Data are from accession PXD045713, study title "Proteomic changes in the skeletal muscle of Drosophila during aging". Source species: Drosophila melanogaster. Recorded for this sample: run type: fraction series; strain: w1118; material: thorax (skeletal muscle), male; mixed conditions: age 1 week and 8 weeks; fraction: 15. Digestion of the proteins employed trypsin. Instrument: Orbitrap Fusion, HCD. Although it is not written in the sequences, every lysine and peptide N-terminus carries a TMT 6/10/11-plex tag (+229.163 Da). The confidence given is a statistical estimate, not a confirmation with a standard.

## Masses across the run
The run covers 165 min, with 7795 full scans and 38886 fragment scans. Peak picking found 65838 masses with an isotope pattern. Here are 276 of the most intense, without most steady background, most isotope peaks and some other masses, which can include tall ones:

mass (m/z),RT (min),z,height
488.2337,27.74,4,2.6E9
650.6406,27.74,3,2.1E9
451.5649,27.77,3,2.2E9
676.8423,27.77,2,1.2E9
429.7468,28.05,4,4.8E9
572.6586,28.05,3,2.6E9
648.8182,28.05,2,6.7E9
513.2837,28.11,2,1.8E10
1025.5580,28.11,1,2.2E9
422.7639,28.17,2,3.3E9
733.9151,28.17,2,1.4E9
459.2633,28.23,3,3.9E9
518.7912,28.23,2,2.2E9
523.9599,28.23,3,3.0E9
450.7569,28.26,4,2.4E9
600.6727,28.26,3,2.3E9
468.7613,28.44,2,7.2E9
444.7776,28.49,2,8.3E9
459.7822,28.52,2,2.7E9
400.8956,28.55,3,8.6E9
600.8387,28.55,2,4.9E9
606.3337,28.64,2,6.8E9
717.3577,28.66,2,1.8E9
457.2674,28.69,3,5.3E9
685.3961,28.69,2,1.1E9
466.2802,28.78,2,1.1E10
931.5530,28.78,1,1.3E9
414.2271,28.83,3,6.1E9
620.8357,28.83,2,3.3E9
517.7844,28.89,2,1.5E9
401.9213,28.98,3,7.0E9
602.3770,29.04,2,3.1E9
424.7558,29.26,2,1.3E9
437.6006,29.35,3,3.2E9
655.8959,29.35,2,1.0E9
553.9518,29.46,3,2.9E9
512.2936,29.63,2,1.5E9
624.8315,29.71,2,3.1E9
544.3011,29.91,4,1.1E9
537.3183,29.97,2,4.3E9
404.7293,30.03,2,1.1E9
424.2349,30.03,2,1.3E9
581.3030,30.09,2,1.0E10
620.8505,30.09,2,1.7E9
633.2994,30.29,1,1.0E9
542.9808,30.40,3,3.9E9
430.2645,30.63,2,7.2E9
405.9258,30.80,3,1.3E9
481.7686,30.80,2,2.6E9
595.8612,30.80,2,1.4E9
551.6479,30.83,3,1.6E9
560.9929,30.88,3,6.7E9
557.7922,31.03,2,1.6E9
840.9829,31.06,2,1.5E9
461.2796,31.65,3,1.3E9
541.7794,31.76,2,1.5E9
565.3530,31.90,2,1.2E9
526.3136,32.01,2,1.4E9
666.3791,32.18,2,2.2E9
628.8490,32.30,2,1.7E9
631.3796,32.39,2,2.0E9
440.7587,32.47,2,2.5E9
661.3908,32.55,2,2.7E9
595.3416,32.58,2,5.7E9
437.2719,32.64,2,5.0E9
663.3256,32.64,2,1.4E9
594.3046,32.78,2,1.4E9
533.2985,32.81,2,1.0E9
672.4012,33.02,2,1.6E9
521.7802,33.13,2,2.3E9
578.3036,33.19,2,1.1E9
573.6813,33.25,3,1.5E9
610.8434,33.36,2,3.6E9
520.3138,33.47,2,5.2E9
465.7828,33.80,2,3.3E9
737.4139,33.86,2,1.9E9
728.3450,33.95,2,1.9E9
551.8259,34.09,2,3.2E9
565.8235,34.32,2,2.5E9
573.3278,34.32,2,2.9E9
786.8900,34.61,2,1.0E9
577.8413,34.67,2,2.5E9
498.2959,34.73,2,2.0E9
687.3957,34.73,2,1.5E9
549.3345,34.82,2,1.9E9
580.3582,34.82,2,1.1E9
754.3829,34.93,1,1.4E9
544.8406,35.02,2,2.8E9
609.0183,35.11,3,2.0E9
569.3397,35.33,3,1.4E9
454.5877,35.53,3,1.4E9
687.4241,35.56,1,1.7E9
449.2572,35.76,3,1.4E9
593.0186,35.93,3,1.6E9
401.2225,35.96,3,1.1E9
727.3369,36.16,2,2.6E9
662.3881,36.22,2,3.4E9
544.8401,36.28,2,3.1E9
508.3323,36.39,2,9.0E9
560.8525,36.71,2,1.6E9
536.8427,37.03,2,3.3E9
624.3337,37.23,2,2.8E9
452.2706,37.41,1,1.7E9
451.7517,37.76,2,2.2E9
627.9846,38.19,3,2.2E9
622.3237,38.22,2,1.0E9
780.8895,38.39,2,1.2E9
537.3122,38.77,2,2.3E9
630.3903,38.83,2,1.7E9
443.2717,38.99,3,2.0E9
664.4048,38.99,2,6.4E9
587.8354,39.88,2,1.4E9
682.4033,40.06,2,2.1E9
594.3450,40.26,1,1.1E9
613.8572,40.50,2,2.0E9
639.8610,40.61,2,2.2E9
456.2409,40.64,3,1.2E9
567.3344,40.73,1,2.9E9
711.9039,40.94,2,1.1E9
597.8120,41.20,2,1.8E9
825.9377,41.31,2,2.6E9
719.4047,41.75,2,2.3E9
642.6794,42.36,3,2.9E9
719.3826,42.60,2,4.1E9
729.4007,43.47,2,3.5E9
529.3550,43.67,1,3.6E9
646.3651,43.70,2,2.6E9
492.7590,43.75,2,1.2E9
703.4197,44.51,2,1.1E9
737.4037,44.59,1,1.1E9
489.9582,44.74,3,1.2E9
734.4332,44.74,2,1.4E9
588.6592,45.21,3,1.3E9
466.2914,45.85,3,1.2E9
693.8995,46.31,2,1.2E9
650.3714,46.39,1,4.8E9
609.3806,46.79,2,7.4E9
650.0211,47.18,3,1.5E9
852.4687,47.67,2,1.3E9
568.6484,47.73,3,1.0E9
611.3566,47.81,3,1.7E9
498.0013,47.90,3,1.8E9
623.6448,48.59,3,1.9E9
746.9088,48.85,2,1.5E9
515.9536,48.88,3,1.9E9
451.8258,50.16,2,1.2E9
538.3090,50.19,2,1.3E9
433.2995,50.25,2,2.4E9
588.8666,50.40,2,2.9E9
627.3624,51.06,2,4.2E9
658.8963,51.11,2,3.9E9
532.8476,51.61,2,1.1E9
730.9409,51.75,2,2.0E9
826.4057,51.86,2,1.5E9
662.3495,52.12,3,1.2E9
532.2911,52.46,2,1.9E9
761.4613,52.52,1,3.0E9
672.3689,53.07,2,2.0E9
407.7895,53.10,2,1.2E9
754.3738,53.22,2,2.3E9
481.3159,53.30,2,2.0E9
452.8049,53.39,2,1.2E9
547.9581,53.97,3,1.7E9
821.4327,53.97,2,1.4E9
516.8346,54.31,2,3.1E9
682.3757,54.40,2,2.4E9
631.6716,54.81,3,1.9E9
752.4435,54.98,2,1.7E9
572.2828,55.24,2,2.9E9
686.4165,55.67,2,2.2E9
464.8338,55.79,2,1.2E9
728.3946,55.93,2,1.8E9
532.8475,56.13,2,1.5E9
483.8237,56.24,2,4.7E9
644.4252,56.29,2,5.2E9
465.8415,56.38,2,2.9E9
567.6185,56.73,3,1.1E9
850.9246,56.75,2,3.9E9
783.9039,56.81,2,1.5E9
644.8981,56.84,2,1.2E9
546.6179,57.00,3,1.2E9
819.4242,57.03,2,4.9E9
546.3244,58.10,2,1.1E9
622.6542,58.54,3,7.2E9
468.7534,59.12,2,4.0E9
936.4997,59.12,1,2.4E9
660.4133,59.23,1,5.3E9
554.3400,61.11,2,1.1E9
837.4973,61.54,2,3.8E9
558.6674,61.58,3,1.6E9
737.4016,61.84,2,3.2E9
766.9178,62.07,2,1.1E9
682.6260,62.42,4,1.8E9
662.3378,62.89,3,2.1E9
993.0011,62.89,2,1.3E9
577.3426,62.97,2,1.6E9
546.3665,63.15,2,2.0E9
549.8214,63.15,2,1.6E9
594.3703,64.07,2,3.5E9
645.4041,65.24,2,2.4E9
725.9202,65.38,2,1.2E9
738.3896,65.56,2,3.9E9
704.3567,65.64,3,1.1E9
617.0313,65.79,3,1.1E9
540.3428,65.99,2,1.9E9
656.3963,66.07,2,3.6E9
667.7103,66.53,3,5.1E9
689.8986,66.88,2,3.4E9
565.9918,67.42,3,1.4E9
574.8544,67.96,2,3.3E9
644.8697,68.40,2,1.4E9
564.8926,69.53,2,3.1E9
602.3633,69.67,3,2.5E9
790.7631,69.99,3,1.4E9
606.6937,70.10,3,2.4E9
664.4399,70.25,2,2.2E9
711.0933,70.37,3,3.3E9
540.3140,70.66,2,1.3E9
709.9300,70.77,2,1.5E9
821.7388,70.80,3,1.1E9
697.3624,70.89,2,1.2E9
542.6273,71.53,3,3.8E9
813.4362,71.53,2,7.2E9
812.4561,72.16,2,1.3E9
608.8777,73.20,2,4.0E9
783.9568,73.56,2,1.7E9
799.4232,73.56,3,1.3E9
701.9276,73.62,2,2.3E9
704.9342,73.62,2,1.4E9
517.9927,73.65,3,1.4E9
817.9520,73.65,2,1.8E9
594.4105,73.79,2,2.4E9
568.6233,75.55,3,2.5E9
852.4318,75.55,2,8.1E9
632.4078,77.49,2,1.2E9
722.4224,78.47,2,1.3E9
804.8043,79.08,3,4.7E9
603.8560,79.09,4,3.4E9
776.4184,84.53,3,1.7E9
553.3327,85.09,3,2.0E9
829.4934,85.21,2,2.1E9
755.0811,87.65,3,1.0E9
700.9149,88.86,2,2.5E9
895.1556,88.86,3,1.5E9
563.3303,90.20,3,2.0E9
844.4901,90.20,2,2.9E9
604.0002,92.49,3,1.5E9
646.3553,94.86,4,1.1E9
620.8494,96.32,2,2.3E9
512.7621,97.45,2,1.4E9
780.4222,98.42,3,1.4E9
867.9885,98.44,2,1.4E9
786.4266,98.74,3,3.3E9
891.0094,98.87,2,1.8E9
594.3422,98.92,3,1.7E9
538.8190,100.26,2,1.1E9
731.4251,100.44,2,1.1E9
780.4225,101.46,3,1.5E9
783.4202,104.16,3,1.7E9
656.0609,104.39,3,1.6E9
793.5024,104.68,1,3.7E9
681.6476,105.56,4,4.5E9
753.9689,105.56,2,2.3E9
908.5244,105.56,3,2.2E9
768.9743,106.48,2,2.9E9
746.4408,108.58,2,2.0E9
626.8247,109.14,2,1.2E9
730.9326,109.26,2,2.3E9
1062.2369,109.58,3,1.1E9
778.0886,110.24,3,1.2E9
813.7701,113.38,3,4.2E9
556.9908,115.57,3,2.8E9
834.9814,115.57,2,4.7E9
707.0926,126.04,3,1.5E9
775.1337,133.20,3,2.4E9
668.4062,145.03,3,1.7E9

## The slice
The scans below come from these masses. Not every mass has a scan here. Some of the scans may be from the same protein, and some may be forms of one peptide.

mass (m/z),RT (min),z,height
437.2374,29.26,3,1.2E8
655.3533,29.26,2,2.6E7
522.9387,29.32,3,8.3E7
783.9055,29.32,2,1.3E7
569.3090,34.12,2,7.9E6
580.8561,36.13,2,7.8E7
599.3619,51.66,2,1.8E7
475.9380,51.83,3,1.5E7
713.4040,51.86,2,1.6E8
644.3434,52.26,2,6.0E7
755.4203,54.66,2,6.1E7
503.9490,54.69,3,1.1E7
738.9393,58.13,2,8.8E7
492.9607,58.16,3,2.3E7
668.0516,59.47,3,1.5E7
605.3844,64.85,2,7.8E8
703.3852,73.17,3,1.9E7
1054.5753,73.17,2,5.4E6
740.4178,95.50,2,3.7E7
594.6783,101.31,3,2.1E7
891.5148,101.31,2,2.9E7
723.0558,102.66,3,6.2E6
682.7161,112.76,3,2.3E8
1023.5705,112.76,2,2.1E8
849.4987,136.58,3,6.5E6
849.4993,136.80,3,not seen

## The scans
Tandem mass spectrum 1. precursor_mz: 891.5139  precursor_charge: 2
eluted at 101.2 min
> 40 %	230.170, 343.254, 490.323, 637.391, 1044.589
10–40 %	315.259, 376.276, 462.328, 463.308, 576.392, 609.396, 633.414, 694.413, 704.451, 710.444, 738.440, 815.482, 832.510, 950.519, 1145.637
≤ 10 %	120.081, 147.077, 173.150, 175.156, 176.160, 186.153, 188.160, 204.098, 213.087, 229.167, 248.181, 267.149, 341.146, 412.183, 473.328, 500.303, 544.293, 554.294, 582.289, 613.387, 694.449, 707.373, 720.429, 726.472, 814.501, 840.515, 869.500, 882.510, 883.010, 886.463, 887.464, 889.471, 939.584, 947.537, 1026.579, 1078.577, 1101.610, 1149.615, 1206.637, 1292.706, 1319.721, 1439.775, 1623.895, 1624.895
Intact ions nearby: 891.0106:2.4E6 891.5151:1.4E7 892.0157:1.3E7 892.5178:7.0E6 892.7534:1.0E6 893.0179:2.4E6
Fragment matches: 376.276 [y1], 463.308 [y2], 576.392 [y3], 633.414 [y4], 704.451 [y5], 832.510 [y6], 947.537 [y7], 1044.589 [y8], 1145.637 [y9], 1292.706 [y10], 1439.775 [y11], 343.254 [b1], 490.323 [b2], 637.391 [b3], 738.440 [b4], 950.519 [b6], 1078.577 [b7], 1149.615 [b8], 1206.637 [b9], 1319.721 [b10], 814.501 [y6-H2O], 815.482 [y6-NH3], 1026.579 [y8-H2O], 720.429 [b4-H2O], 315.259 [a1], 462.328 [a2], 609.396 [a3], 710.444 [a4], 882.510 [precursor-H2O 2+], 213.087 [internal-PD], 341.146 [internal-PDQ], 412.183 [internal-PDQA], 582.289 [internal-PDQAGL], 120.081 [imm(F)], 230.170 [whole tag], 883.010 [precursor-H2O 2+ iso1]
Candidate sequences: {"LFFTPDQAGLSK": "99%"}
From: Ubiquitin-like modifier-activating enzyme 5 (Uba5, Q9VYY3)

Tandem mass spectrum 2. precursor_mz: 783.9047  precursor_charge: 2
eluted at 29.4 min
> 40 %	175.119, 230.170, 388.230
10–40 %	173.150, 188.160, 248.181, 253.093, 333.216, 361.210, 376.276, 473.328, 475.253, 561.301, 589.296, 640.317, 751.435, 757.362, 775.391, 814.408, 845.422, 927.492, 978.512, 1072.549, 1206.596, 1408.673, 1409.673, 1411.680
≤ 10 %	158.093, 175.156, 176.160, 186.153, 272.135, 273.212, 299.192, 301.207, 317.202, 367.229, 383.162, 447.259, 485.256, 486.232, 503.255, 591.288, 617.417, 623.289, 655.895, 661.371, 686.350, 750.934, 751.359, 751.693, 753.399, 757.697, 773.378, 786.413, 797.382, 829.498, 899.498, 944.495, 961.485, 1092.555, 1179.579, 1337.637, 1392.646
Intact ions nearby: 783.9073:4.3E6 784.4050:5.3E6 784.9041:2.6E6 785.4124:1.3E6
Fragment matches: 175.119 [y1], 388.230 [y3], 503.255 [y4], 640.317 [y5], 753.399 [y6], 978.512 [y8], 1092.555 [y9], 1206.596 [y10], 361.210 [b1], 475.253 [b2], 589.296 [b3], 686.350 [b4], 814.408 [b5], 927.492 [b6], 1179.579 [b8], 158.093 [y1-NH3], 272.135 [y2-NH3], 486.232 [y4-NH3], 623.289 [y5-NH3], 961.485 [y8-NH3], 797.382 [b5-NH3], 333.216 [a1], 447.259 [a2], 561.301 [a3], 786.413 [a5], 899.498 [a6], 775.391 [precursor-NH3 2+], 253.093 [internal-HD], 591.288 [internal-PQLHD], 230.170 [whole tag]
Candidate sequences: {"MNNPQLHDVNR": "99%"}
From: Sorting nexin (SH3PX1, Q9NCC3)

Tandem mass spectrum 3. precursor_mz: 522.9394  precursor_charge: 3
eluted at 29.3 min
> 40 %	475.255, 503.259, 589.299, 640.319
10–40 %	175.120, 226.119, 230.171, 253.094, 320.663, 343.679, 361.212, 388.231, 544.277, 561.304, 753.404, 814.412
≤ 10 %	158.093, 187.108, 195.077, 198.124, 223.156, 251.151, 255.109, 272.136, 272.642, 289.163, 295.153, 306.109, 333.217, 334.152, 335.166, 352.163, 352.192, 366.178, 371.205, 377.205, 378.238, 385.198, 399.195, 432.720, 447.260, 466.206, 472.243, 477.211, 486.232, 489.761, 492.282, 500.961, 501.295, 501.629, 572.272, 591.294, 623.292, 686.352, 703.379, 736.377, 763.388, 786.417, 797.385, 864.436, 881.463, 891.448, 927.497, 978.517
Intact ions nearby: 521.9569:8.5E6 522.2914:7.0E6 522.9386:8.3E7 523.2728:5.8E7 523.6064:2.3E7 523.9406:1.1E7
The same neutral mass as scan 2, at another charge and at about the same time. Recurring here: that scan's b5, b6, y1, y3, y4, y5, y6 and y8.
Fragment matches: 175.120 [y1], 289.163 [y2], 388.231 [y3], 503.259 [y4], 640.319 [y5], 320.663 [y5 2+], 753.404 [y6], 377.205 [y6 2+], 881.463 [y7], 978.517 [y8], 489.761 [y8 2+], 361.212 [b1], 475.255 [b2], 589.299 [b3], 686.352 [b4], 814.412 [b5], 927.497 [b6], 158.093 [y1-NH3], 272.136 [y2-NH3], 371.205 [y3-NH3], 486.232 [y4-NH3], 623.292 [y5-NH3], 736.377 [y6-NH3], 864.436 [y7-NH3], 432.720 [y7-NH3 2+], 572.272 [b3-NH3], 797.385 [b5-NH3], 333.217 [a1], 447.260 [a2], 561.304 [a3], 786.417 [a5], 198.124 [internal-PQ-CO], 223.156 [internal-LH-CO], 226.119 [internal-PQ], 251.151 [internal-LH], 253.094 [internal-HD], 352.163 [internal-HDV], 366.178 [internal-LHD], 466.206 [internal-HDVN], 591.294 [internal-PQLHD], 230.171 [whole tag]
Candidate sequences: {"MNNPQLHDVNR": "99%"}
From: Sorting nexin (SH3PX1, Q9NCC3)

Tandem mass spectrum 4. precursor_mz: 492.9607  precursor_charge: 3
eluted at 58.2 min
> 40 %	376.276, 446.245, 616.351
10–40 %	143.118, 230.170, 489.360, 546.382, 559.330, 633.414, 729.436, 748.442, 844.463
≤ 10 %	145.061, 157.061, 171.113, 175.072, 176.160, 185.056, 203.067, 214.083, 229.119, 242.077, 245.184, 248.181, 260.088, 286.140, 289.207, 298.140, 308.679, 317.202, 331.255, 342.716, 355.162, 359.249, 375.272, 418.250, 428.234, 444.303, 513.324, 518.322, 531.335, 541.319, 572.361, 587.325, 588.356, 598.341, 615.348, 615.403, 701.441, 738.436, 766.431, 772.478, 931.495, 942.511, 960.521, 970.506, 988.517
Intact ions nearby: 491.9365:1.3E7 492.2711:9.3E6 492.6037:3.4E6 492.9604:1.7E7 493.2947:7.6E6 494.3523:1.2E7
Fragment matches: 376.276 [y1], 489.360 [y2], 245.184 [y2 2+], 546.382 [y3], 633.414 [y4], 748.442 [y5], 317.202 [b1], 446.245 [b2], 559.330 [b3], 616.351 [b4], 729.436 [b5], 844.463 [b6], 931.495 [b7], 988.517 [b8], 359.249 [y1-NH3], 615.403 [y4-H2O], 428.234 [b2-H2O], 541.319 [b3-H2O], 598.341 [b4-H2O], 970.506 [b8-H2O], 289.207 [a1], 418.250 [a2], 531.335 [a3], 588.356 [a4], 701.441 [a5], 960.521 [a8], 143.118 [internal-IG-CO], 145.061 [internal-SG], 171.113 [internal-IG], 175.072 [internal-DS-CO], 185.056 [internal-DS-H2O], 203.067 [internal-DS], 229.119 [internal-LD], 242.077 [internal-DSG-H2O], 260.088 [internal-DSG], 286.140 [internal-GLD], 230.170 [whole tag]
Candidate sequences: {"SEIGLDSGLK": "99%"}
From: LD30155p (lost, Q9VN21)

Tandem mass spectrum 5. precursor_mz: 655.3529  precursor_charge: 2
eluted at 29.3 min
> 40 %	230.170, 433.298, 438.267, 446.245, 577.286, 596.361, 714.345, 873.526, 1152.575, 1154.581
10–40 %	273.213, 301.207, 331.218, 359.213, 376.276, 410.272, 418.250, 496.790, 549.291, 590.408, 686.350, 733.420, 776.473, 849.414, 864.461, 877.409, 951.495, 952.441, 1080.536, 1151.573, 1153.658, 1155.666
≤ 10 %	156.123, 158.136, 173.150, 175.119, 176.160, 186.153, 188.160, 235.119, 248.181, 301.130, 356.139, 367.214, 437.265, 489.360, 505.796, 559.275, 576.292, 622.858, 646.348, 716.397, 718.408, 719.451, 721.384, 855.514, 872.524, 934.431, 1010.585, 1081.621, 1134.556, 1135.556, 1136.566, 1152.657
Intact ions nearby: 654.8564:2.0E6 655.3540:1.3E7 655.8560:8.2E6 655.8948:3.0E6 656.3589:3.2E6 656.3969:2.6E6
Fragment matches: 376.276 [y1], 433.298 [y2], 596.361 [y3], 733.420 [y4], 367.214 [y4 2+], 864.461 [y5], 951.495 [y6], 359.213 [b1], 446.245 [b2], 577.286 [b3], 714.345 [b4], 877.409 [b5], 934.431 [b6], 716.397 [y4-NH3], 559.275 [b3-H2O], 331.218 [a1], 418.250 [a2], 549.291 [a3], 686.350 [a4], 849.414 [a5], 646.348 [precursor-H2O 2+], 301.130 [internal-HY], 356.139 [internal-SMH], 230.170 [whole tag]
Candidate sequences: {"ESMHYGK": "99%"}
From: Presequence protease, mitochondrial (CG3107, Q9V9E3)
Probable co-eluting peptide: AHPGETLK, charge 2, m/z 655.90; its peaks: 438.267 [b2], 489.360 [y2], 590.408 [y3], 719.451 [y4], 721.384 [b5], 776.473 [y5], 873.526 [y6], 1010.585 [y7]

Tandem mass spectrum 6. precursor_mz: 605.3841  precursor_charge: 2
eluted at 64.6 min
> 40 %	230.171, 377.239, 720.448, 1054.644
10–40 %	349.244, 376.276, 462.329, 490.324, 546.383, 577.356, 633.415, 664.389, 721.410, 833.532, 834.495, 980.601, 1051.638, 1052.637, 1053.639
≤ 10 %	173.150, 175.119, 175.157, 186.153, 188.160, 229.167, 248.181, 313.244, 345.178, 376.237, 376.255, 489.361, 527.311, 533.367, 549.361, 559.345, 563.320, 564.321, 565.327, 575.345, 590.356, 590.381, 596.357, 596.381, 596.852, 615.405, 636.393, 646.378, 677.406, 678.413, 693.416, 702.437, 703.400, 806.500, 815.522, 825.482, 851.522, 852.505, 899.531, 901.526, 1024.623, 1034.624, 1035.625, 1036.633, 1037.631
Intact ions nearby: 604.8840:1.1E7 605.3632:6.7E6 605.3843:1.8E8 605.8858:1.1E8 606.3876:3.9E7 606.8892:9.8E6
Fragment matches: no assignments
Candidate sequences: no confident match

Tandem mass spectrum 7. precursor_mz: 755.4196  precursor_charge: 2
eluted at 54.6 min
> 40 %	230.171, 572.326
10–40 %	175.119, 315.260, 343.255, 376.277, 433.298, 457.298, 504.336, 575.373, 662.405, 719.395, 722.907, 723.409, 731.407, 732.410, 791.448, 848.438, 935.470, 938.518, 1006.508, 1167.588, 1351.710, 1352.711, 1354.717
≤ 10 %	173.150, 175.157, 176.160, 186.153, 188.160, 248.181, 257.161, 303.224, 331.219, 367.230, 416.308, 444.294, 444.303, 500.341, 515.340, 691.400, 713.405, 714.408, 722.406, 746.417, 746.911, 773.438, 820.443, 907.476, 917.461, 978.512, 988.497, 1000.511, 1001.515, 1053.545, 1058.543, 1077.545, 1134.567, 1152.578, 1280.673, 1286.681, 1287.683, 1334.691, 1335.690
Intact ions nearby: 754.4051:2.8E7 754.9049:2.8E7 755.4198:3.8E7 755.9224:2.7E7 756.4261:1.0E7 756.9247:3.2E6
Fragment matches: 376.277 [y1], 433.298 [y2], 504.336 [y3], 575.373 [y4], 662.405 [y5], 791.448 [y6], 938.518 [y7], 1053.545 [y8], 1167.588 [y9], 343.255 [b1], 457.298 [b2], 572.326 [b3], 719.395 [b4], 848.438 [b5], 935.470 [b6], 1006.508 [b7], 1077.545 [b8], 1134.567 [b9], 773.438 [y6-H2O], 917.461 [b6-H2O], 988.497 [b7-H2O], 315.260 [a1], 691.400 [a4], 820.443 [a5], 907.476 [a6], 978.512 [a7], 746.417 [precursor-H2O 2+], 746.911 [precursor-NH3 2+], 230.171 [whole tag]
Candidate sequences: {"INDFESAAGK": "99%"}
From: NADPH:adrenodoxin oxidoreductase, mitochondrial (dare, Q9V3T9)

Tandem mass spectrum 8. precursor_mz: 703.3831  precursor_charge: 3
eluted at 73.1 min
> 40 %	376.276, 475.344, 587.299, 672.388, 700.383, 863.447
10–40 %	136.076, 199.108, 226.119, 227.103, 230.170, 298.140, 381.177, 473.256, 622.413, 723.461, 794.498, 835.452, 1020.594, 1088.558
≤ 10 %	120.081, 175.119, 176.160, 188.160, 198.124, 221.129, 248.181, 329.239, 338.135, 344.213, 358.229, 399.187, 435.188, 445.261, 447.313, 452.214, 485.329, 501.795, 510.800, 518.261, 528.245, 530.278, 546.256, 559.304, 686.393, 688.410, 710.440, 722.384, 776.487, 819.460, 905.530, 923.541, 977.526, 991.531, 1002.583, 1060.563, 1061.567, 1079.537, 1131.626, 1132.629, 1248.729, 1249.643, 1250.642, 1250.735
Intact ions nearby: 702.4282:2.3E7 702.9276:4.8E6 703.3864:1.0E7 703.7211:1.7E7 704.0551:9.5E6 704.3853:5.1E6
Fragment matches: 376.276 [y1], 475.344 [y2], 622.413 [y3], 723.461 [y4], 794.498 [y5], 923.541 [y6], 1020.594 [y7], 510.800 [y7 2+], 344.213 [b1], 473.256 [b2], 530.278 [b3], 587.299 [b4], 700.383 [b5], 863.447 [b6], 1088.558 [b8], 776.487 [y5-H2O], 905.530 [y6-H2O], 1002.583 [y7-H2O], 501.795 [y7-H2O 2+], 1131.626 [y8-NH3], 445.261 [a2], 559.304 [a4], 672.388 [a5], 835.452 [a6], 1060.563 [a8], 198.124 [internal-PQ-CO], 199.108 [internal-PE-CO], 226.119 [internal-PQ], 227.103 [internal-PE], 298.140 [internal-PEA], 399.187 [internal-PEAT], 452.214 [internal-PQPE], 546.256 [internal-PEATF], 120.081 [imm(F)], 136.076 [imm(Y)], 230.170 [whole tag], 1061.567 [a8 iso1], 1132.629 [y8-NH3 iso1]
Candidate sequences: {"NEGGLYPQPEATFVK": "99%"}
From: FACT complex subunit spt16 (dre4, Q8IRG6)

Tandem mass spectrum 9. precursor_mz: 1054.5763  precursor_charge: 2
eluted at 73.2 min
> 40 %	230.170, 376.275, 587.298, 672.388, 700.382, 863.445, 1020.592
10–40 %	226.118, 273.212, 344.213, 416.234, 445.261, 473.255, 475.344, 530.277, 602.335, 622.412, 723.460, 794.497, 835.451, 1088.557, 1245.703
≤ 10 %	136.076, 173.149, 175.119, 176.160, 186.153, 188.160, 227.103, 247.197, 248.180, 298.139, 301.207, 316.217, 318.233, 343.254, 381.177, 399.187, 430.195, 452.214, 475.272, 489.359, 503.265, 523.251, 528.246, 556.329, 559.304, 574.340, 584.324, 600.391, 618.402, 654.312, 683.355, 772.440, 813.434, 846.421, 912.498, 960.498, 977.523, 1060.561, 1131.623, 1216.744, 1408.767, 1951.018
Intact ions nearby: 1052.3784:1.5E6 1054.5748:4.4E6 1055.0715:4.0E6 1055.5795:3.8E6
The same neutral mass as scan 8, at another charge and at about the same time. Recurring here: that scan's b6, b8, y1, y2, y3, y4, y5 and y7.
Fragment matches: 376.275 [y1], 475.344 [y2], 622.412 [y3], 723.460 [y4], 794.497 [y5], 1020.592 [y7], 1245.703 [y9], 1408.767 [y10], 344.213 [b1], 473.255 [b2], 530.277 [b3], 587.298 [b4], 700.382 [b5], 863.445 [b6], 960.498 [b7], 1088.557 [b8], 1131.623 [y8-NH3], 683.355 [b5-NH3], 846.421 [b6-NH3], 316.217 [a1], 445.261 [a2], 559.304 [a4], 672.388 [a5], 835.451 [a6], 1060.561 [a8], 226.118 [internal-PQ], 227.103 [internal-PE], 298.139 [internal-PEA], 399.187 [internal-PEAT], 452.214 [internal-PQPE], 523.251 [internal-PQPEA], 136.076 [imm(Y)], 230.170 [whole tag]
Candidate sequences: {"NEGGLYPQPEATFVK": "99%"}
From: FACT complex subunit spt16 (dre4, Q8IRG6)

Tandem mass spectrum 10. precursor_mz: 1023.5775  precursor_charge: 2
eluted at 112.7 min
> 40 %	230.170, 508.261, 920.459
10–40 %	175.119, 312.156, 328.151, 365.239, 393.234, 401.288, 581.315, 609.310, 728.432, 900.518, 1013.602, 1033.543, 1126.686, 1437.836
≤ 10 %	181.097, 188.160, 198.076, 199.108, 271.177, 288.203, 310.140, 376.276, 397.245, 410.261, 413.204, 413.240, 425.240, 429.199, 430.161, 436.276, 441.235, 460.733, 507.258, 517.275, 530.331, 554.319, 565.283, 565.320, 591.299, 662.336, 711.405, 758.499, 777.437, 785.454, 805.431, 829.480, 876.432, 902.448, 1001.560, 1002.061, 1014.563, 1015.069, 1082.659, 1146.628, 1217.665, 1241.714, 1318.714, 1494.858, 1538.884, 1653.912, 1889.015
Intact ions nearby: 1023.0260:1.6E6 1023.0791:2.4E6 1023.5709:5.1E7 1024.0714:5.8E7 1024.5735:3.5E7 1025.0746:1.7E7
Fragment matches: 175.119 [y1], 288.203 [y2], 401.288 [y3], 530.331 [y4], 728.432 [y6], 829.480 [y7], 900.518 [y8], 1013.602 [y9], 1126.686 [y10], 1241.714 [y11], 1437.836 [y13], 1538.884 [y14], 1653.912 [y15], 393.234 [b1], 508.261 [b2], 609.310 [b3], 805.431 [b5], 920.459 [b6], 1033.543 [b7], 1146.628 [b8], 1217.665 [b9], 1318.714 [b10], 271.177 [y2-NH3], 711.405 [y6-NH3], 591.299 [b3-H2O], 902.448 [b6-H2O], 365.239 [a1], 581.315 [a3], 777.437 [a5], 1014.563 [precursor-H2O 2+], 1015.069 [precursor-NH3 2+], 181.097 [internal-TP-H2O], 199.108 [internal-TP], 310.140 [internal-PTE-H2O], 312.156 [internal-PVD], 328.151 [internal-PTE], 413.204 [internal-DTPV], 413.240 [internal-DIIA], 425.240 [internal-PVDI], 429.199 [internal-TPTE], 441.235 [internal-PTEI], 554.319 [internal-PTEII], 230.170 [whole tag]
Candidate sequences: {"YDTPVDIIATPTEIIR": "90%"}
From: LD30155p (lost, Q9VN21)

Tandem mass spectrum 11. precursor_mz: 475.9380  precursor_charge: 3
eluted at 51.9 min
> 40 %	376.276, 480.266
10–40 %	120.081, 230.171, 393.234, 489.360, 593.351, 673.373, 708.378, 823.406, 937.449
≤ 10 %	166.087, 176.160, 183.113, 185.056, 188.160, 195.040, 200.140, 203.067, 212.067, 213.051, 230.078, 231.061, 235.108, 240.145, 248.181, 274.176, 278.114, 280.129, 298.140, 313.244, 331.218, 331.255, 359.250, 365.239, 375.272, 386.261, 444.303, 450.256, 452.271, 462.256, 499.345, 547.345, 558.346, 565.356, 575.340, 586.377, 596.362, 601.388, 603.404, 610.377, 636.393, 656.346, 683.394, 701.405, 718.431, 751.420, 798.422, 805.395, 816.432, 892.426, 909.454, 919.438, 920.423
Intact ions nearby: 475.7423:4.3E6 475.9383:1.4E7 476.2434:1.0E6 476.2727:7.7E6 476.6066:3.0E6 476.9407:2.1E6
Fragment matches: 376.276 [y1], 489.360 [y2], 603.404 [y3], 718.431 [y4], 393.234 [b1], 480.266 [b2], 593.351 [b3], 708.378 [b4], 823.406 [b5], 937.449 [b6], 359.250 [y1-NH3], 586.377 [y3-NH3], 701.405 [y4-NH3], 816.432 [y5-NH3], 462.256 [b2-H2O], 575.340 [b3-H2O], 805.395 [b5-H2O], 919.438 [b6-H2O], 920.423 [b6-NH3], 365.239 [a1], 452.271 [a2], 565.356 [a3], 909.454 [a6], 203.067 [internal-DD-CO], 230.078 [internal-DN], 231.061 [internal-DD], 230.171 [whole tag]
Candidate sequences: {"YSLDDNIK": "99%"}
From: Endophilin-A (EndoA, Q8T390)

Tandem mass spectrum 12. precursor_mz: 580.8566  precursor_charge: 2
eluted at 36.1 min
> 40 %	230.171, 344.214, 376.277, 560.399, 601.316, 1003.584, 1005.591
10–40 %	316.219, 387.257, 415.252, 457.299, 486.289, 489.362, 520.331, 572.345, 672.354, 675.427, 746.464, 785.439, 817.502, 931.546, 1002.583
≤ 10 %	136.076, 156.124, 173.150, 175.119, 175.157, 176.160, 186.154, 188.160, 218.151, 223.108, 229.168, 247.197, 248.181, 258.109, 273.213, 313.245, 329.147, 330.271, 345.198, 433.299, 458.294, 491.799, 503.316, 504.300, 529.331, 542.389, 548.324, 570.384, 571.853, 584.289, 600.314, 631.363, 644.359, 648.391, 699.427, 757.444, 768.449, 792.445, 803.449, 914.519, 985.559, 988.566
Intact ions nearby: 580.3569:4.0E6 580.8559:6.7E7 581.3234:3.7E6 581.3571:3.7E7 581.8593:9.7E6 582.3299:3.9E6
Fragment matches: 376.277 [y1], 489.362 [y2], 560.399 [y3], 675.427 [y4], 746.464 [y5], 817.502 [y6], 344.214 [b1], 415.252 [b2], 486.289 [b3], 601.316 [b4], 672.354 [b5], 785.439 [b6], 542.389 [y3-H2O], 584.289 [b4-NH3], 316.219 [a1], 387.257 [a2], 458.294 [a3], 644.359 [a5], 757.444 [a6], 571.853 [precursor-H2O 2+], 572.345 [precursor-NH3 2+], 258.109 [internal-AAD], 329.147 [internal-AADA], 230.171 [whole tag]
Candidate sequences: {"NAADALK": "99%"}
From: Charged multivesicular body protein 4 (shrb, Q8T0Q4)

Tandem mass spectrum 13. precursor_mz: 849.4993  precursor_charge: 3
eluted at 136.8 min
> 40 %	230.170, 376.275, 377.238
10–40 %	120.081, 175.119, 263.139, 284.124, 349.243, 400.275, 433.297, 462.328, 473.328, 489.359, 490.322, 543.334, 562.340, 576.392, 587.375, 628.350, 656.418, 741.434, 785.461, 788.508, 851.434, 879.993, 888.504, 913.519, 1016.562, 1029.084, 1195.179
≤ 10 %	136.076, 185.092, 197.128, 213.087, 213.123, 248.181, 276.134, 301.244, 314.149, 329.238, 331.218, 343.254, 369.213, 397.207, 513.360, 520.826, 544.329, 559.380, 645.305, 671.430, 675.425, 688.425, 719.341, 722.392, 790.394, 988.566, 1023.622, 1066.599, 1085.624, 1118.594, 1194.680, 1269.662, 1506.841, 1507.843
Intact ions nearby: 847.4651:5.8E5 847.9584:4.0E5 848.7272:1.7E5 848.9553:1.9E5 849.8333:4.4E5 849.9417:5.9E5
Fragment matches: 376.275 [y1], 433.297 [y2], 562.340 [y3], 675.425 [y4], 788.508 [y5], 1066.599 [y7], 1506.841 [y11], 1029.084 [y16 2+], 1085.624 [y17 2+], 377.238 [b1], 490.322 [b2], 587.375 [b3], 688.425 [b4], 520.826 [b7 2+], 879.993 [b13 2+], 544.329 [y3-H2O], 1023.622 [b7-NH3], 349.243 [a1], 462.328 [a2], 559.380 [a3], 197.128 [internal-PV], 263.139 [internal-VY], 719.341 [internal-PPFVYD], 120.081 [imm(F)], 136.076 [imm(Y)], 230.170 [whole tag], 1507.843 [y11 iso1]
Candidate sequences: {"FIPTPVRPPFVYDIIEGK": "99%"}
From: dihydropyrimidinase (CRMP, Q8IPQ2)

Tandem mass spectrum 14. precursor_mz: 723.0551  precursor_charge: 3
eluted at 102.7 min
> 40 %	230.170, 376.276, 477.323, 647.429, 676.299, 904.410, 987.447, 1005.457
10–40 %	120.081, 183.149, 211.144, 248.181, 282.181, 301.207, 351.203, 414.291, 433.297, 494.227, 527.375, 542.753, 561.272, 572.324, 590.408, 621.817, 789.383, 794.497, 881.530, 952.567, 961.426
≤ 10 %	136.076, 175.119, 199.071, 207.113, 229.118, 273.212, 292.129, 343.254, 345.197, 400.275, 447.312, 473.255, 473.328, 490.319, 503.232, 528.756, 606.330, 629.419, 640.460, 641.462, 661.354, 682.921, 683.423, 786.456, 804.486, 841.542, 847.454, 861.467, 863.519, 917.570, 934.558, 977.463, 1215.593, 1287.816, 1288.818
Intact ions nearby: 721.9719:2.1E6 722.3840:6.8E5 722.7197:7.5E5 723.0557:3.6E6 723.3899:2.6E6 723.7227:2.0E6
Fragment matches: 376.276 [y1], 477.323 [y2], 590.408 [y3], 647.429 [y4], 794.497 [y5], 881.530 [y6], 952.567 [y7], 861.467 [y14 2+], 345.197 [b1], 561.272 [b3], 676.299 [b4], 789.383 [b5], 904.410 [b6], 1005.457 [b7], 1215.593 [b9], 629.419 [y4-H2O], 863.519 [y6-H2O], 934.558 [y7-H2O], 987.447 [b7-H2O], 977.463 [a7], 183.149 [internal-PI-CO], 211.144 [internal-PI], 229.118 [internal-DL], 282.181 [internal-PIA], 292.129 [internal-SFG], 120.081 [imm(F)], 230.170 [whole tag]
Candidate sequences: {"DTDDLDTPIASFGLTK": "99%"}
From: RE33655p (Dmel\CG34141, Q0E9E6)

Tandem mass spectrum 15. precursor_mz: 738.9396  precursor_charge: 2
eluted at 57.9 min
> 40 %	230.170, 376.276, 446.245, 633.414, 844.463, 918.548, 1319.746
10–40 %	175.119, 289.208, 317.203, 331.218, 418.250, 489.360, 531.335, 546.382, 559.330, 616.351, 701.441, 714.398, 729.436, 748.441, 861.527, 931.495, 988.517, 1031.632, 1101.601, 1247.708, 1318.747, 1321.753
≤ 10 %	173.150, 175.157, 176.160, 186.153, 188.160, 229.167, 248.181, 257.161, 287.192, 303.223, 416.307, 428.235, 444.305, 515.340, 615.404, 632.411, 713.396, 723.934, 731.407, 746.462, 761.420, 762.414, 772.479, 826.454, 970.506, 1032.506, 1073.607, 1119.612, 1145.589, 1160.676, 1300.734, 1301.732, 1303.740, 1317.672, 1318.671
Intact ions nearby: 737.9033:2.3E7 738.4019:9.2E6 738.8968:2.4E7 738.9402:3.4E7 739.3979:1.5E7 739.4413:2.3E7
The same neutral mass as scan 4, at another charge and at about the same time. Recurring here: that scan's b6, b7, b8, y1, y2, y3, y4 and y5.
Fragment matches: 376.276 [y1], 489.360 [y2], 546.382 [y3], 633.414 [y4], 748.441 [y5], 861.527 [y6], 918.548 [y7], 1031.632 [y8], 1160.676 [y9], 317.203 [b1], 446.245 [b2], 559.330 [b3], 616.351 [b4], 729.436 [b5], 844.463 [b6], 931.495 [b7], 988.517 [b8], 1101.601 [b9], 615.404 [y4-H2O], 428.235 [b2-H2O], 826.454 [b6-H2O], 970.506 [b8-H2O], 289.208 [a1], 418.250 [a2], 531.335 [a3], 701.441 [a5], 1073.607 [a9], 230.170 [whole tag]
Candidate sequences: {"SEIGLDSGLK": "99%"}
From: LD30155p (lost, Q9VN21)

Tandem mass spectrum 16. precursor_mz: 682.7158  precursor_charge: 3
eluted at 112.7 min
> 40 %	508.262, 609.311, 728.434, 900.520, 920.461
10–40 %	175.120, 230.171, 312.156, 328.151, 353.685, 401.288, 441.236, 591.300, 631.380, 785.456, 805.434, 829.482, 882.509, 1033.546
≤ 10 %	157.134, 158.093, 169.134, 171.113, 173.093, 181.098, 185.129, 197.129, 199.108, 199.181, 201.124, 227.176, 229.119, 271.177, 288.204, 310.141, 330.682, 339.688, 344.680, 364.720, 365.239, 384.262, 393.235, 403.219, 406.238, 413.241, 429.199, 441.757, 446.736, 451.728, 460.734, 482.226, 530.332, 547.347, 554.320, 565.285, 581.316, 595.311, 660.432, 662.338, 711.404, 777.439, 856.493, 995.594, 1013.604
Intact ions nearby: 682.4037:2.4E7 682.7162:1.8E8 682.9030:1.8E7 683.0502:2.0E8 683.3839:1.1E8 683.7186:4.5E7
The same neutral mass as scan 10, in a different charge state and at about the same time. Shared peaks include that scan's y1, y2, y3, y4, y6, y7, y8 and y9.
Fragment matches: 175.120 [y1], 288.204 [y2], 401.288 [y3], 530.332 [y4], 631.380 [y5], 728.434 [y6], 364.720 [y6 2+], 829.482 [y7], 900.520 [y8], 1013.604 [y9], 393.235 [b1], 508.262 [b2], 609.311 [b3], 805.434 [b5], 920.461 [b6], 1033.546 [b7], 158.093 [y1-NH3], 271.177 [y2-NH3], 384.262 [y3-NH3], 711.404 [y6-NH3], 406.238 [y7-H2O 2+], 882.509 [y8-H2O], 441.757 [y8-H2O 2+], 995.594 [y9-H2O], 591.300 [b3-H2O], 365.239 [a1], 581.316 [a3], 777.439 [a5], 157.134 [internal-IA-CO], 169.134 [internal-PV-CO], 171.113 [internal-TP-CO], 173.093 [internal-AT], 181.098 [internal-TP-H2O], 185.129 [internal-IA], 197.129 [internal-PV], 199.108 [internal-TP], 199.181 [internal-II-CO], 201.124 [internal-DI-CO], 227.176 [internal-II], 229.119 [internal-DI], 310.141 [internal-PTE-H2O], 312.156 [internal-PVD], 328.151 [internal-PTE], 413.241 [internal-DIIA], 429.199 [internal-TPTE], 441.236 [internal-PTEI], 554.320 [internal-PTEII], 230.171 [whole tag]
Candidate sequences: {"YDTPVDIIATPTEIIR": "99%"}
From: LD30155p (lost, Q9VN21)

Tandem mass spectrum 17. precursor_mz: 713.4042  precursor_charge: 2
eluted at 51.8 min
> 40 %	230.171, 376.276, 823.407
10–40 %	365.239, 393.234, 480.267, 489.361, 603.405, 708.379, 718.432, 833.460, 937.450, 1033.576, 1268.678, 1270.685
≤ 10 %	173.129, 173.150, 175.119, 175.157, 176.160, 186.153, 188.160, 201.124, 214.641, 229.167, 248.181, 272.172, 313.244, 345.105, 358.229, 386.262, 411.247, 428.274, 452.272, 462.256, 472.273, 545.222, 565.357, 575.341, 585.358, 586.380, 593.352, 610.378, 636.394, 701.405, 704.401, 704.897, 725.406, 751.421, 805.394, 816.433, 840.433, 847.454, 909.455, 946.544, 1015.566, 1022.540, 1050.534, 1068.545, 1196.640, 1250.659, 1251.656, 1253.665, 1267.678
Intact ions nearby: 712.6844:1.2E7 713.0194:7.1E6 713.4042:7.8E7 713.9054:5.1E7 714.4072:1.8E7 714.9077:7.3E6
The same neutral mass as scan 11, at another charge and at about the same time. The peaks in common include scan 11's b3, b4, b5, b6, y1, y2, y3 and y4.
Fragment matches: 376.276 [y1], 489.361 [y2], 603.405 [y3], 718.432 [y4], 833.460 [y5], 946.544 [y6], 1033.576 [y7], 393.234 [b1], 480.267 [b2], 593.352 [b3], 708.379 [b4], 823.407 [b5], 937.450 [b6], 1050.534 [b7], 586.380 [y3-NH3], 701.405 [y4-NH3], 816.433 [y5-NH3], 1015.566 [y7-H2O], 462.256 [b2-H2O], 575.341 [b3-H2O], 805.394 [b5-H2O], 365.239 [a1], 452.272 [a2], 565.357 [a3], 909.455 [a6], 1022.540 [a7], 704.401 [precursor-H2O 2+], 704.897 [precursor-NH3 2+], 173.129 [internal-SL-CO], 201.124 [internal-SL], 345.105 [internal-DDN], 230.171 [whole tag]
Candidate sequences: {"YSLDDNIK": "99%"}
From: Endophilin-A (EndoA, Q8T390)

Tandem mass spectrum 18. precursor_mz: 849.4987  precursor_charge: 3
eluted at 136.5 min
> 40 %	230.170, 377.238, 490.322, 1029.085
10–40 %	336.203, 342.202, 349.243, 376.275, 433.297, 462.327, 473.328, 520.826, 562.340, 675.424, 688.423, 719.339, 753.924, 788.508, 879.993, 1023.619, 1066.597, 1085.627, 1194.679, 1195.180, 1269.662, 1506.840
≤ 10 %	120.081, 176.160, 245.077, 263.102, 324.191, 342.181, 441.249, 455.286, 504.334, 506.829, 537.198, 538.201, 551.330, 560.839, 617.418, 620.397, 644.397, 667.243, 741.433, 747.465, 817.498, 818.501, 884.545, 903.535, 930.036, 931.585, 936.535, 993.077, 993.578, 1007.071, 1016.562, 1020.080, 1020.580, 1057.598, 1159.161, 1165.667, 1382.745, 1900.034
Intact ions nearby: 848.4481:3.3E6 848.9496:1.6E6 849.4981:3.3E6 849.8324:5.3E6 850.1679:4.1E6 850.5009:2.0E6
Same precursor as scan 13 and at about the same time. Recurring here: that scan's y2, y3, y4, y5, y7, y11, y16 2+ and y17 2+.
Fragment matches: 376.275 [y1], 433.297 [y2], 562.340 [y3], 675.424 [y4], 788.508 [y5], 903.535 [y6], 1066.597 [y7], 1165.667 [y8], 1506.840 [y11], 753.924 [y11 2+], 930.036 [y14 2+], 1029.085 [y16 2+], 1085.627 [y17 2+], 377.238 [b1], 490.322 [b2], 688.423 [b4], 884.545 [b6], 520.826 [b7 2+], 879.993 [b13 2+], 936.535 [b14 2+], 993.077 [b15 2+], 1057.598 [b16 2+], 1020.080 [y16-H2O 2+], 1020.580 [y16-NH3 2+], 1023.619 [b7-NH3], 560.839 [b8-NH3 2+], 349.243 [a1], 462.327 [a2], 342.181 [internal-PPF], 342.202 [internal-DII], 441.249 [internal-PPFV], 551.330 [internal-PTPVR], 719.339 [internal-PPFVYD], 120.081 [imm(F)], 230.170 [whole tag], 993.578 [b15 2+ iso1]
Candidate sequences: {"FIPTPVRPPFVYDIIEGK": "99%"}
From: dihydropyrimidinase (CRMP, Q8IPQ2)

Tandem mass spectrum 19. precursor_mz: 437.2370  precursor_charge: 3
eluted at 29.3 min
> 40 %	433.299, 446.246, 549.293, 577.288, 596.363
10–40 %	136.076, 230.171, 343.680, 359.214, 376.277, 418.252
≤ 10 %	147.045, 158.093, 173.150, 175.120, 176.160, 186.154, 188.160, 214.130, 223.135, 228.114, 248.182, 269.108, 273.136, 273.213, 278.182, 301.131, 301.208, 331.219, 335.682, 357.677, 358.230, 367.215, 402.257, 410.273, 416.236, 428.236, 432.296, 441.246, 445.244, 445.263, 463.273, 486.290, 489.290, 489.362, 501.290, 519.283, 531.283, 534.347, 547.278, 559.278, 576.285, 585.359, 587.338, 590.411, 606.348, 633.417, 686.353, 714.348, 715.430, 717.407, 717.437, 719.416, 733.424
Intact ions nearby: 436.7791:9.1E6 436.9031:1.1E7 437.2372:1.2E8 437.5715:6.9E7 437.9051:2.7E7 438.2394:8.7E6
Same neutral mass as scan 5, in a different charge state and at about the same time. The peaks in common include that scan's b2, b3, b4, y1, y2, y3, y4 and y4 2+.
Fragment matches: 376.277 [y1], 433.299 [y2], 596.363 [y3], 733.424 [y4], 367.215 [y4 2+], 359.214 [b1], 446.246 [b2], 577.288 [b3], 714.348 [b4], 357.677 [b4 2+], 428.236 [b2-H2O], 559.278 [b3-H2O], 331.219 [a1], 418.252 [a2], 549.293 [a3], 686.353 [a4], 269.108 [internal-MH], 273.136 [internal-HY-CO], 301.131 [internal-HY], 136.076 [imm(Y)], 230.171 [whole tag]
Candidate sequences: {"ESMHYGK": "99%"}
From: Presequence protease, mitochondrial (CG3107, Q9V9E3)

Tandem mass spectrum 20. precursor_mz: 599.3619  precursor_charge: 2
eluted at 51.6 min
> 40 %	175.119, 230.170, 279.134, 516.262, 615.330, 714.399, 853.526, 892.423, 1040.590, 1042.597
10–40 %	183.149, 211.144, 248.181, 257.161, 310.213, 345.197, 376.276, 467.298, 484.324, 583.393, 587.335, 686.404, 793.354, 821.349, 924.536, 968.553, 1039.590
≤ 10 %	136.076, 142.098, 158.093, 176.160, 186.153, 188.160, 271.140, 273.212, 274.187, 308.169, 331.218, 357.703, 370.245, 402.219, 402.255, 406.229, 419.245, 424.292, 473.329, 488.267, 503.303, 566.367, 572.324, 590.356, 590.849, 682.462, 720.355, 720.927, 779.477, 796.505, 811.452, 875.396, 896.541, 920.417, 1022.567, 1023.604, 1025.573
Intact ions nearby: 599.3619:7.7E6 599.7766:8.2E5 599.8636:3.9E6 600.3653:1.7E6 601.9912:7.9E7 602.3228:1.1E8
Fragment matches: 175.119 [y1], 274.187 [y2], 484.324 [y4], 583.393 [y5], 682.462 [y6], 796.505 [y7], 853.526 [y8], 345.197 [b1], 402.219 [b2], 516.262 [b3], 615.330 [b4], 714.399 [b5], 811.452 [b6], 924.536 [b7], 1023.604 [b8], 158.093 [y1-NH3], 257.161 [y2-NH3], 370.245 [y3-NH3], 467.298 [y4-NH3], 566.367 [y5-NH3], 779.477 [y7-NH3], 488.267 [a3], 587.335 [a4], 686.404 [a5], 896.541 [a7], 590.356 [precursor-H2O 2+], 590.849 [precursor-NH3 2+], 183.149 [internal-PL-CO], 211.144 [internal-PL], 271.140 [internal-GNV], 310.213 [internal-VPL], 230.170 [whole tag]
Candidate sequences: {"DGNVVPLVR": "99%"}
From: LD21269p (Dmel\CG7182, Q9VSI1)

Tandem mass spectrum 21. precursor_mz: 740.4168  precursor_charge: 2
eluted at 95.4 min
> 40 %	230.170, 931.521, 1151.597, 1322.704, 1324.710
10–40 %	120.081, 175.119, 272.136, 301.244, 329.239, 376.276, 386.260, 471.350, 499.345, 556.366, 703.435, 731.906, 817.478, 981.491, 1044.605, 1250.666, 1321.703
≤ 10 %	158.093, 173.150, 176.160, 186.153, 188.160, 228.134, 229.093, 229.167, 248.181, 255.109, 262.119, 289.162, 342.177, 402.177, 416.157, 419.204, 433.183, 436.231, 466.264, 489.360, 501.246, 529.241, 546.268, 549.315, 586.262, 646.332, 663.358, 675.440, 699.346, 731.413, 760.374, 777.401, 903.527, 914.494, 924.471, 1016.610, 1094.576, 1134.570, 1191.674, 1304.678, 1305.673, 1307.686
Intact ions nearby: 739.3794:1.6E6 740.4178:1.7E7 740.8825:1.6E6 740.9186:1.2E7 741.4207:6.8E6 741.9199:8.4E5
Fragment matches: 175.119 [y1], 289.162 [y2], 436.231 [y3], 549.315 [y4], 663.358 [y5], 777.401 [y6], 924.471 [y7], 981.491 [y8], 1094.576 [y9], 1151.597 [y10], 329.239 [b1], 386.260 [b2], 499.345 [b3], 556.366 [b4], 703.435 [b5], 817.478 [b6], 931.521 [b7], 1044.605 [b8], 1191.674 [b9], 158.093 [y1-NH3], 272.136 [y2-NH3], 419.204 [y3-NH3], 646.332 [y5-NH3], 760.374 [y6-NH3], 1134.570 [y10-NH3], 914.494 [b7-NH3], 301.244 [a1], 471.350 [a3], 675.440 [a5], 903.527 [a7], 1016.610 [a8], 731.413 [precursor-H2O 2+], 731.906 [precursor-NH3 2+], 228.134 [internal-NI], 229.093 [internal-NN], 262.119 [internal-FN], 342.177 [internal-NNI], 433.183 [internal-GFNN], 120.081 [imm(F)], 230.170 [whole tag]
Candidate sequences: {"VGIGFNNIFNR": "99%"}
From: LD30155p (lost, Q9VN21)

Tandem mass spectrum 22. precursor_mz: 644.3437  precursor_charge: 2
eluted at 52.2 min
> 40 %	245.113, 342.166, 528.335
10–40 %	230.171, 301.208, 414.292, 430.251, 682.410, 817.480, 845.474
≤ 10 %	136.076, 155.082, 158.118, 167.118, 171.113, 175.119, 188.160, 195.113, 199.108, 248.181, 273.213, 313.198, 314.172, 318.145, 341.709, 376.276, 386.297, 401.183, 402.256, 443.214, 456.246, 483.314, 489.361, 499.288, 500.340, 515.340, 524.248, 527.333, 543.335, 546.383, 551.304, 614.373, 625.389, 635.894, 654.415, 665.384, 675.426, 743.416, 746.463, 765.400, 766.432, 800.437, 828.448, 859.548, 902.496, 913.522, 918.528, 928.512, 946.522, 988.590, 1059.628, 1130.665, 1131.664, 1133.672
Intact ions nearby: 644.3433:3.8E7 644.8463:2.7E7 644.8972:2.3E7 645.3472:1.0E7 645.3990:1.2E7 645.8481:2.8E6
Fragment matches: 245.113 [y2], 342.166 [y3], 443.214 [y4], 301.208 [b1], 414.292 [b2], 528.335 [b3], 625.389 [b4], 682.410 [b5], 845.474 [b6], 946.522 [b7], 665.384 [b5-NH3], 828.448 [b6-NH3], 928.512 [b7-H2O], 273.213 [a1], 386.297 [a2], 500.340 [a3], 654.415 [a5], 817.480 [a6], 918.528 [a7], 155.082 [internal-PG], 167.118 [internal-PP-CO], 171.113 [internal-TP-CO], 195.113 [internal-PP], 199.108 [internal-TP], 318.145 [internal-PGY], 136.076 [imm(Y)], 230.171 [whole tag]
Candidate sequences: {"ALNPGYTPPE": "99%"}
From: Membrane magnesium transporter (EMC5, Q9VJ25)
Probable co-eluting peptide: AEIAEGLK, charge 2, m/z 644.90; its peaks: 376.276 [y1], 430.251 [b2], 489.361 [y2], 543.335 [b3], 546.383 [y3], 614.373 [b4], 675.426 [y4], 743.416 [b5], 746.463 [y5], 800.437 [b6], 859.548 [y6], 913.522 [b7], 988.590 [y7]

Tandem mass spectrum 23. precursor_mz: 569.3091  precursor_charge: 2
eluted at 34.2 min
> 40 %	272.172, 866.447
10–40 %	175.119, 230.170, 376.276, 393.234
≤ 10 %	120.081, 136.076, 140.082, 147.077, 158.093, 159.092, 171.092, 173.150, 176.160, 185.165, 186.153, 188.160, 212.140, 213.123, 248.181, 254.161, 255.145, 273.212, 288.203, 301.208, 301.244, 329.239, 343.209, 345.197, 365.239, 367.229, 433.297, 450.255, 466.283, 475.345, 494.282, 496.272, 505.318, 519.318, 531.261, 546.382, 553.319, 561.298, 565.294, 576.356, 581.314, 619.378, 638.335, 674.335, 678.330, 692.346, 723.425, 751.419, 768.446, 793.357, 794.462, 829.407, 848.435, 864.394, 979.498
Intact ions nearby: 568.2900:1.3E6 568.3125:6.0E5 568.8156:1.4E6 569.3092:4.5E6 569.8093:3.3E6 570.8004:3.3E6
Fragment matches: 175.119 [y1], 272.172 [y2], 393.234 [b1], 494.282 [b2], 581.314 [b3], 638.335 [b4], 751.419 [b5], 866.447 [b6], 158.093 [y1-NH3], 254.161 [y2-H2O], 255.145 [y2-NH3], 848.435 [b6-H2O], 365.239 [a1], 466.283 [a2], 553.319 [a3], 723.425 [a5], 136.076 [imm(Y)], 230.170 [whole tag]
Candidate sequences: {"YTSGLDPR": "90%"}
From: FACT complex subunit spt16 (dre4, Q8IRG6)

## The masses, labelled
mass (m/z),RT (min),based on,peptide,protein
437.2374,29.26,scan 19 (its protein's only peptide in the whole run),ESMHYGK,CG3107 (rests on one peptide)
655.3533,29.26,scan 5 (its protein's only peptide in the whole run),ESMHYGK,CG3107 (rests on one peptide)
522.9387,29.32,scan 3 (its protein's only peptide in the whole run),MNNPQLHDVNR,SH3PX1 (rests on one peptide)
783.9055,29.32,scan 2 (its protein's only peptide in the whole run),MNNPQLHDVNR,SH3PX1 (rests on one peptide)
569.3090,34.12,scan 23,YTSGLDPR,dre4
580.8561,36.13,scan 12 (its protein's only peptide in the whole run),NAADALK,shrb (rests on one peptide)
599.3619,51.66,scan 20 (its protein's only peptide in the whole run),DGNVVPLVR,LD21269p (Q9VSI1) (rests on one peptide)
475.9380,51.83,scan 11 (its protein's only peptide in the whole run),YSLDDNIK,EndoA (rests on one peptide)
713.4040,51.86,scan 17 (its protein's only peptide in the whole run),YSLDDNIK,EndoA (rests on one peptide)
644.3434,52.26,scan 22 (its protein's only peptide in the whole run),ALNPGYTPPE,EMC5 (rests on one peptide)
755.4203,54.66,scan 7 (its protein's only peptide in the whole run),INDFESAAGK,dare (rests on one peptide)
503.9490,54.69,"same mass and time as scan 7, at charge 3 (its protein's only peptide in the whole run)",INDFESAAGK,dare (rests on one peptide)
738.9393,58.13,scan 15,SEIGLDSGLK,lost
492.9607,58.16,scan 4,SEIGLDSGLK,lost
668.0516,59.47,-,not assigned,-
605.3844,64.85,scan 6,not assigned,-
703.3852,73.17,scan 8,NEGGLYPQPEATFVK,dre4
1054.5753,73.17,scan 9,NEGGLYPQPEATFVK,dre4
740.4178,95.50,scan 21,VGIGFNNIFNR,lost
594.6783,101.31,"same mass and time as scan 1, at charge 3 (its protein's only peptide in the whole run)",LFFTPDQAGLSK,Uba5 (rests on one peptide)
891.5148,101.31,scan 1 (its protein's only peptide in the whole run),LFFTPDQAGLSK,Uba5 (rests on one peptide)
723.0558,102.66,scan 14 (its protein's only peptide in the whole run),DTDDLDTPIASFGLTK,RE33655p (Q0E9E6) (rests on one peptide)
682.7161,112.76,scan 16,YDTPVDIIATPTEIIR,lost
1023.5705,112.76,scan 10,YDTPVDIIATPTEIIR,lost
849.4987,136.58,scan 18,FIPTPVRPPFVYDIIEGK,CRMP
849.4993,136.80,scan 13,FIPTPVRPPFVYDIIEGK,CRMP

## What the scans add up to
- Scans 4, 10, 15, 16 and 21: 3 peptides of LD30155p (lost, Q9VN21). These scans cover residues 50-60, 148-157 and 222-237 of its 545 residues.
- Scans 8, 9 and 23: 2 peptides of FACT complex subunit spt16 (dre4, Q8IRG6). These scans cover residues 231-238 and 588-602 of its 1083 residues.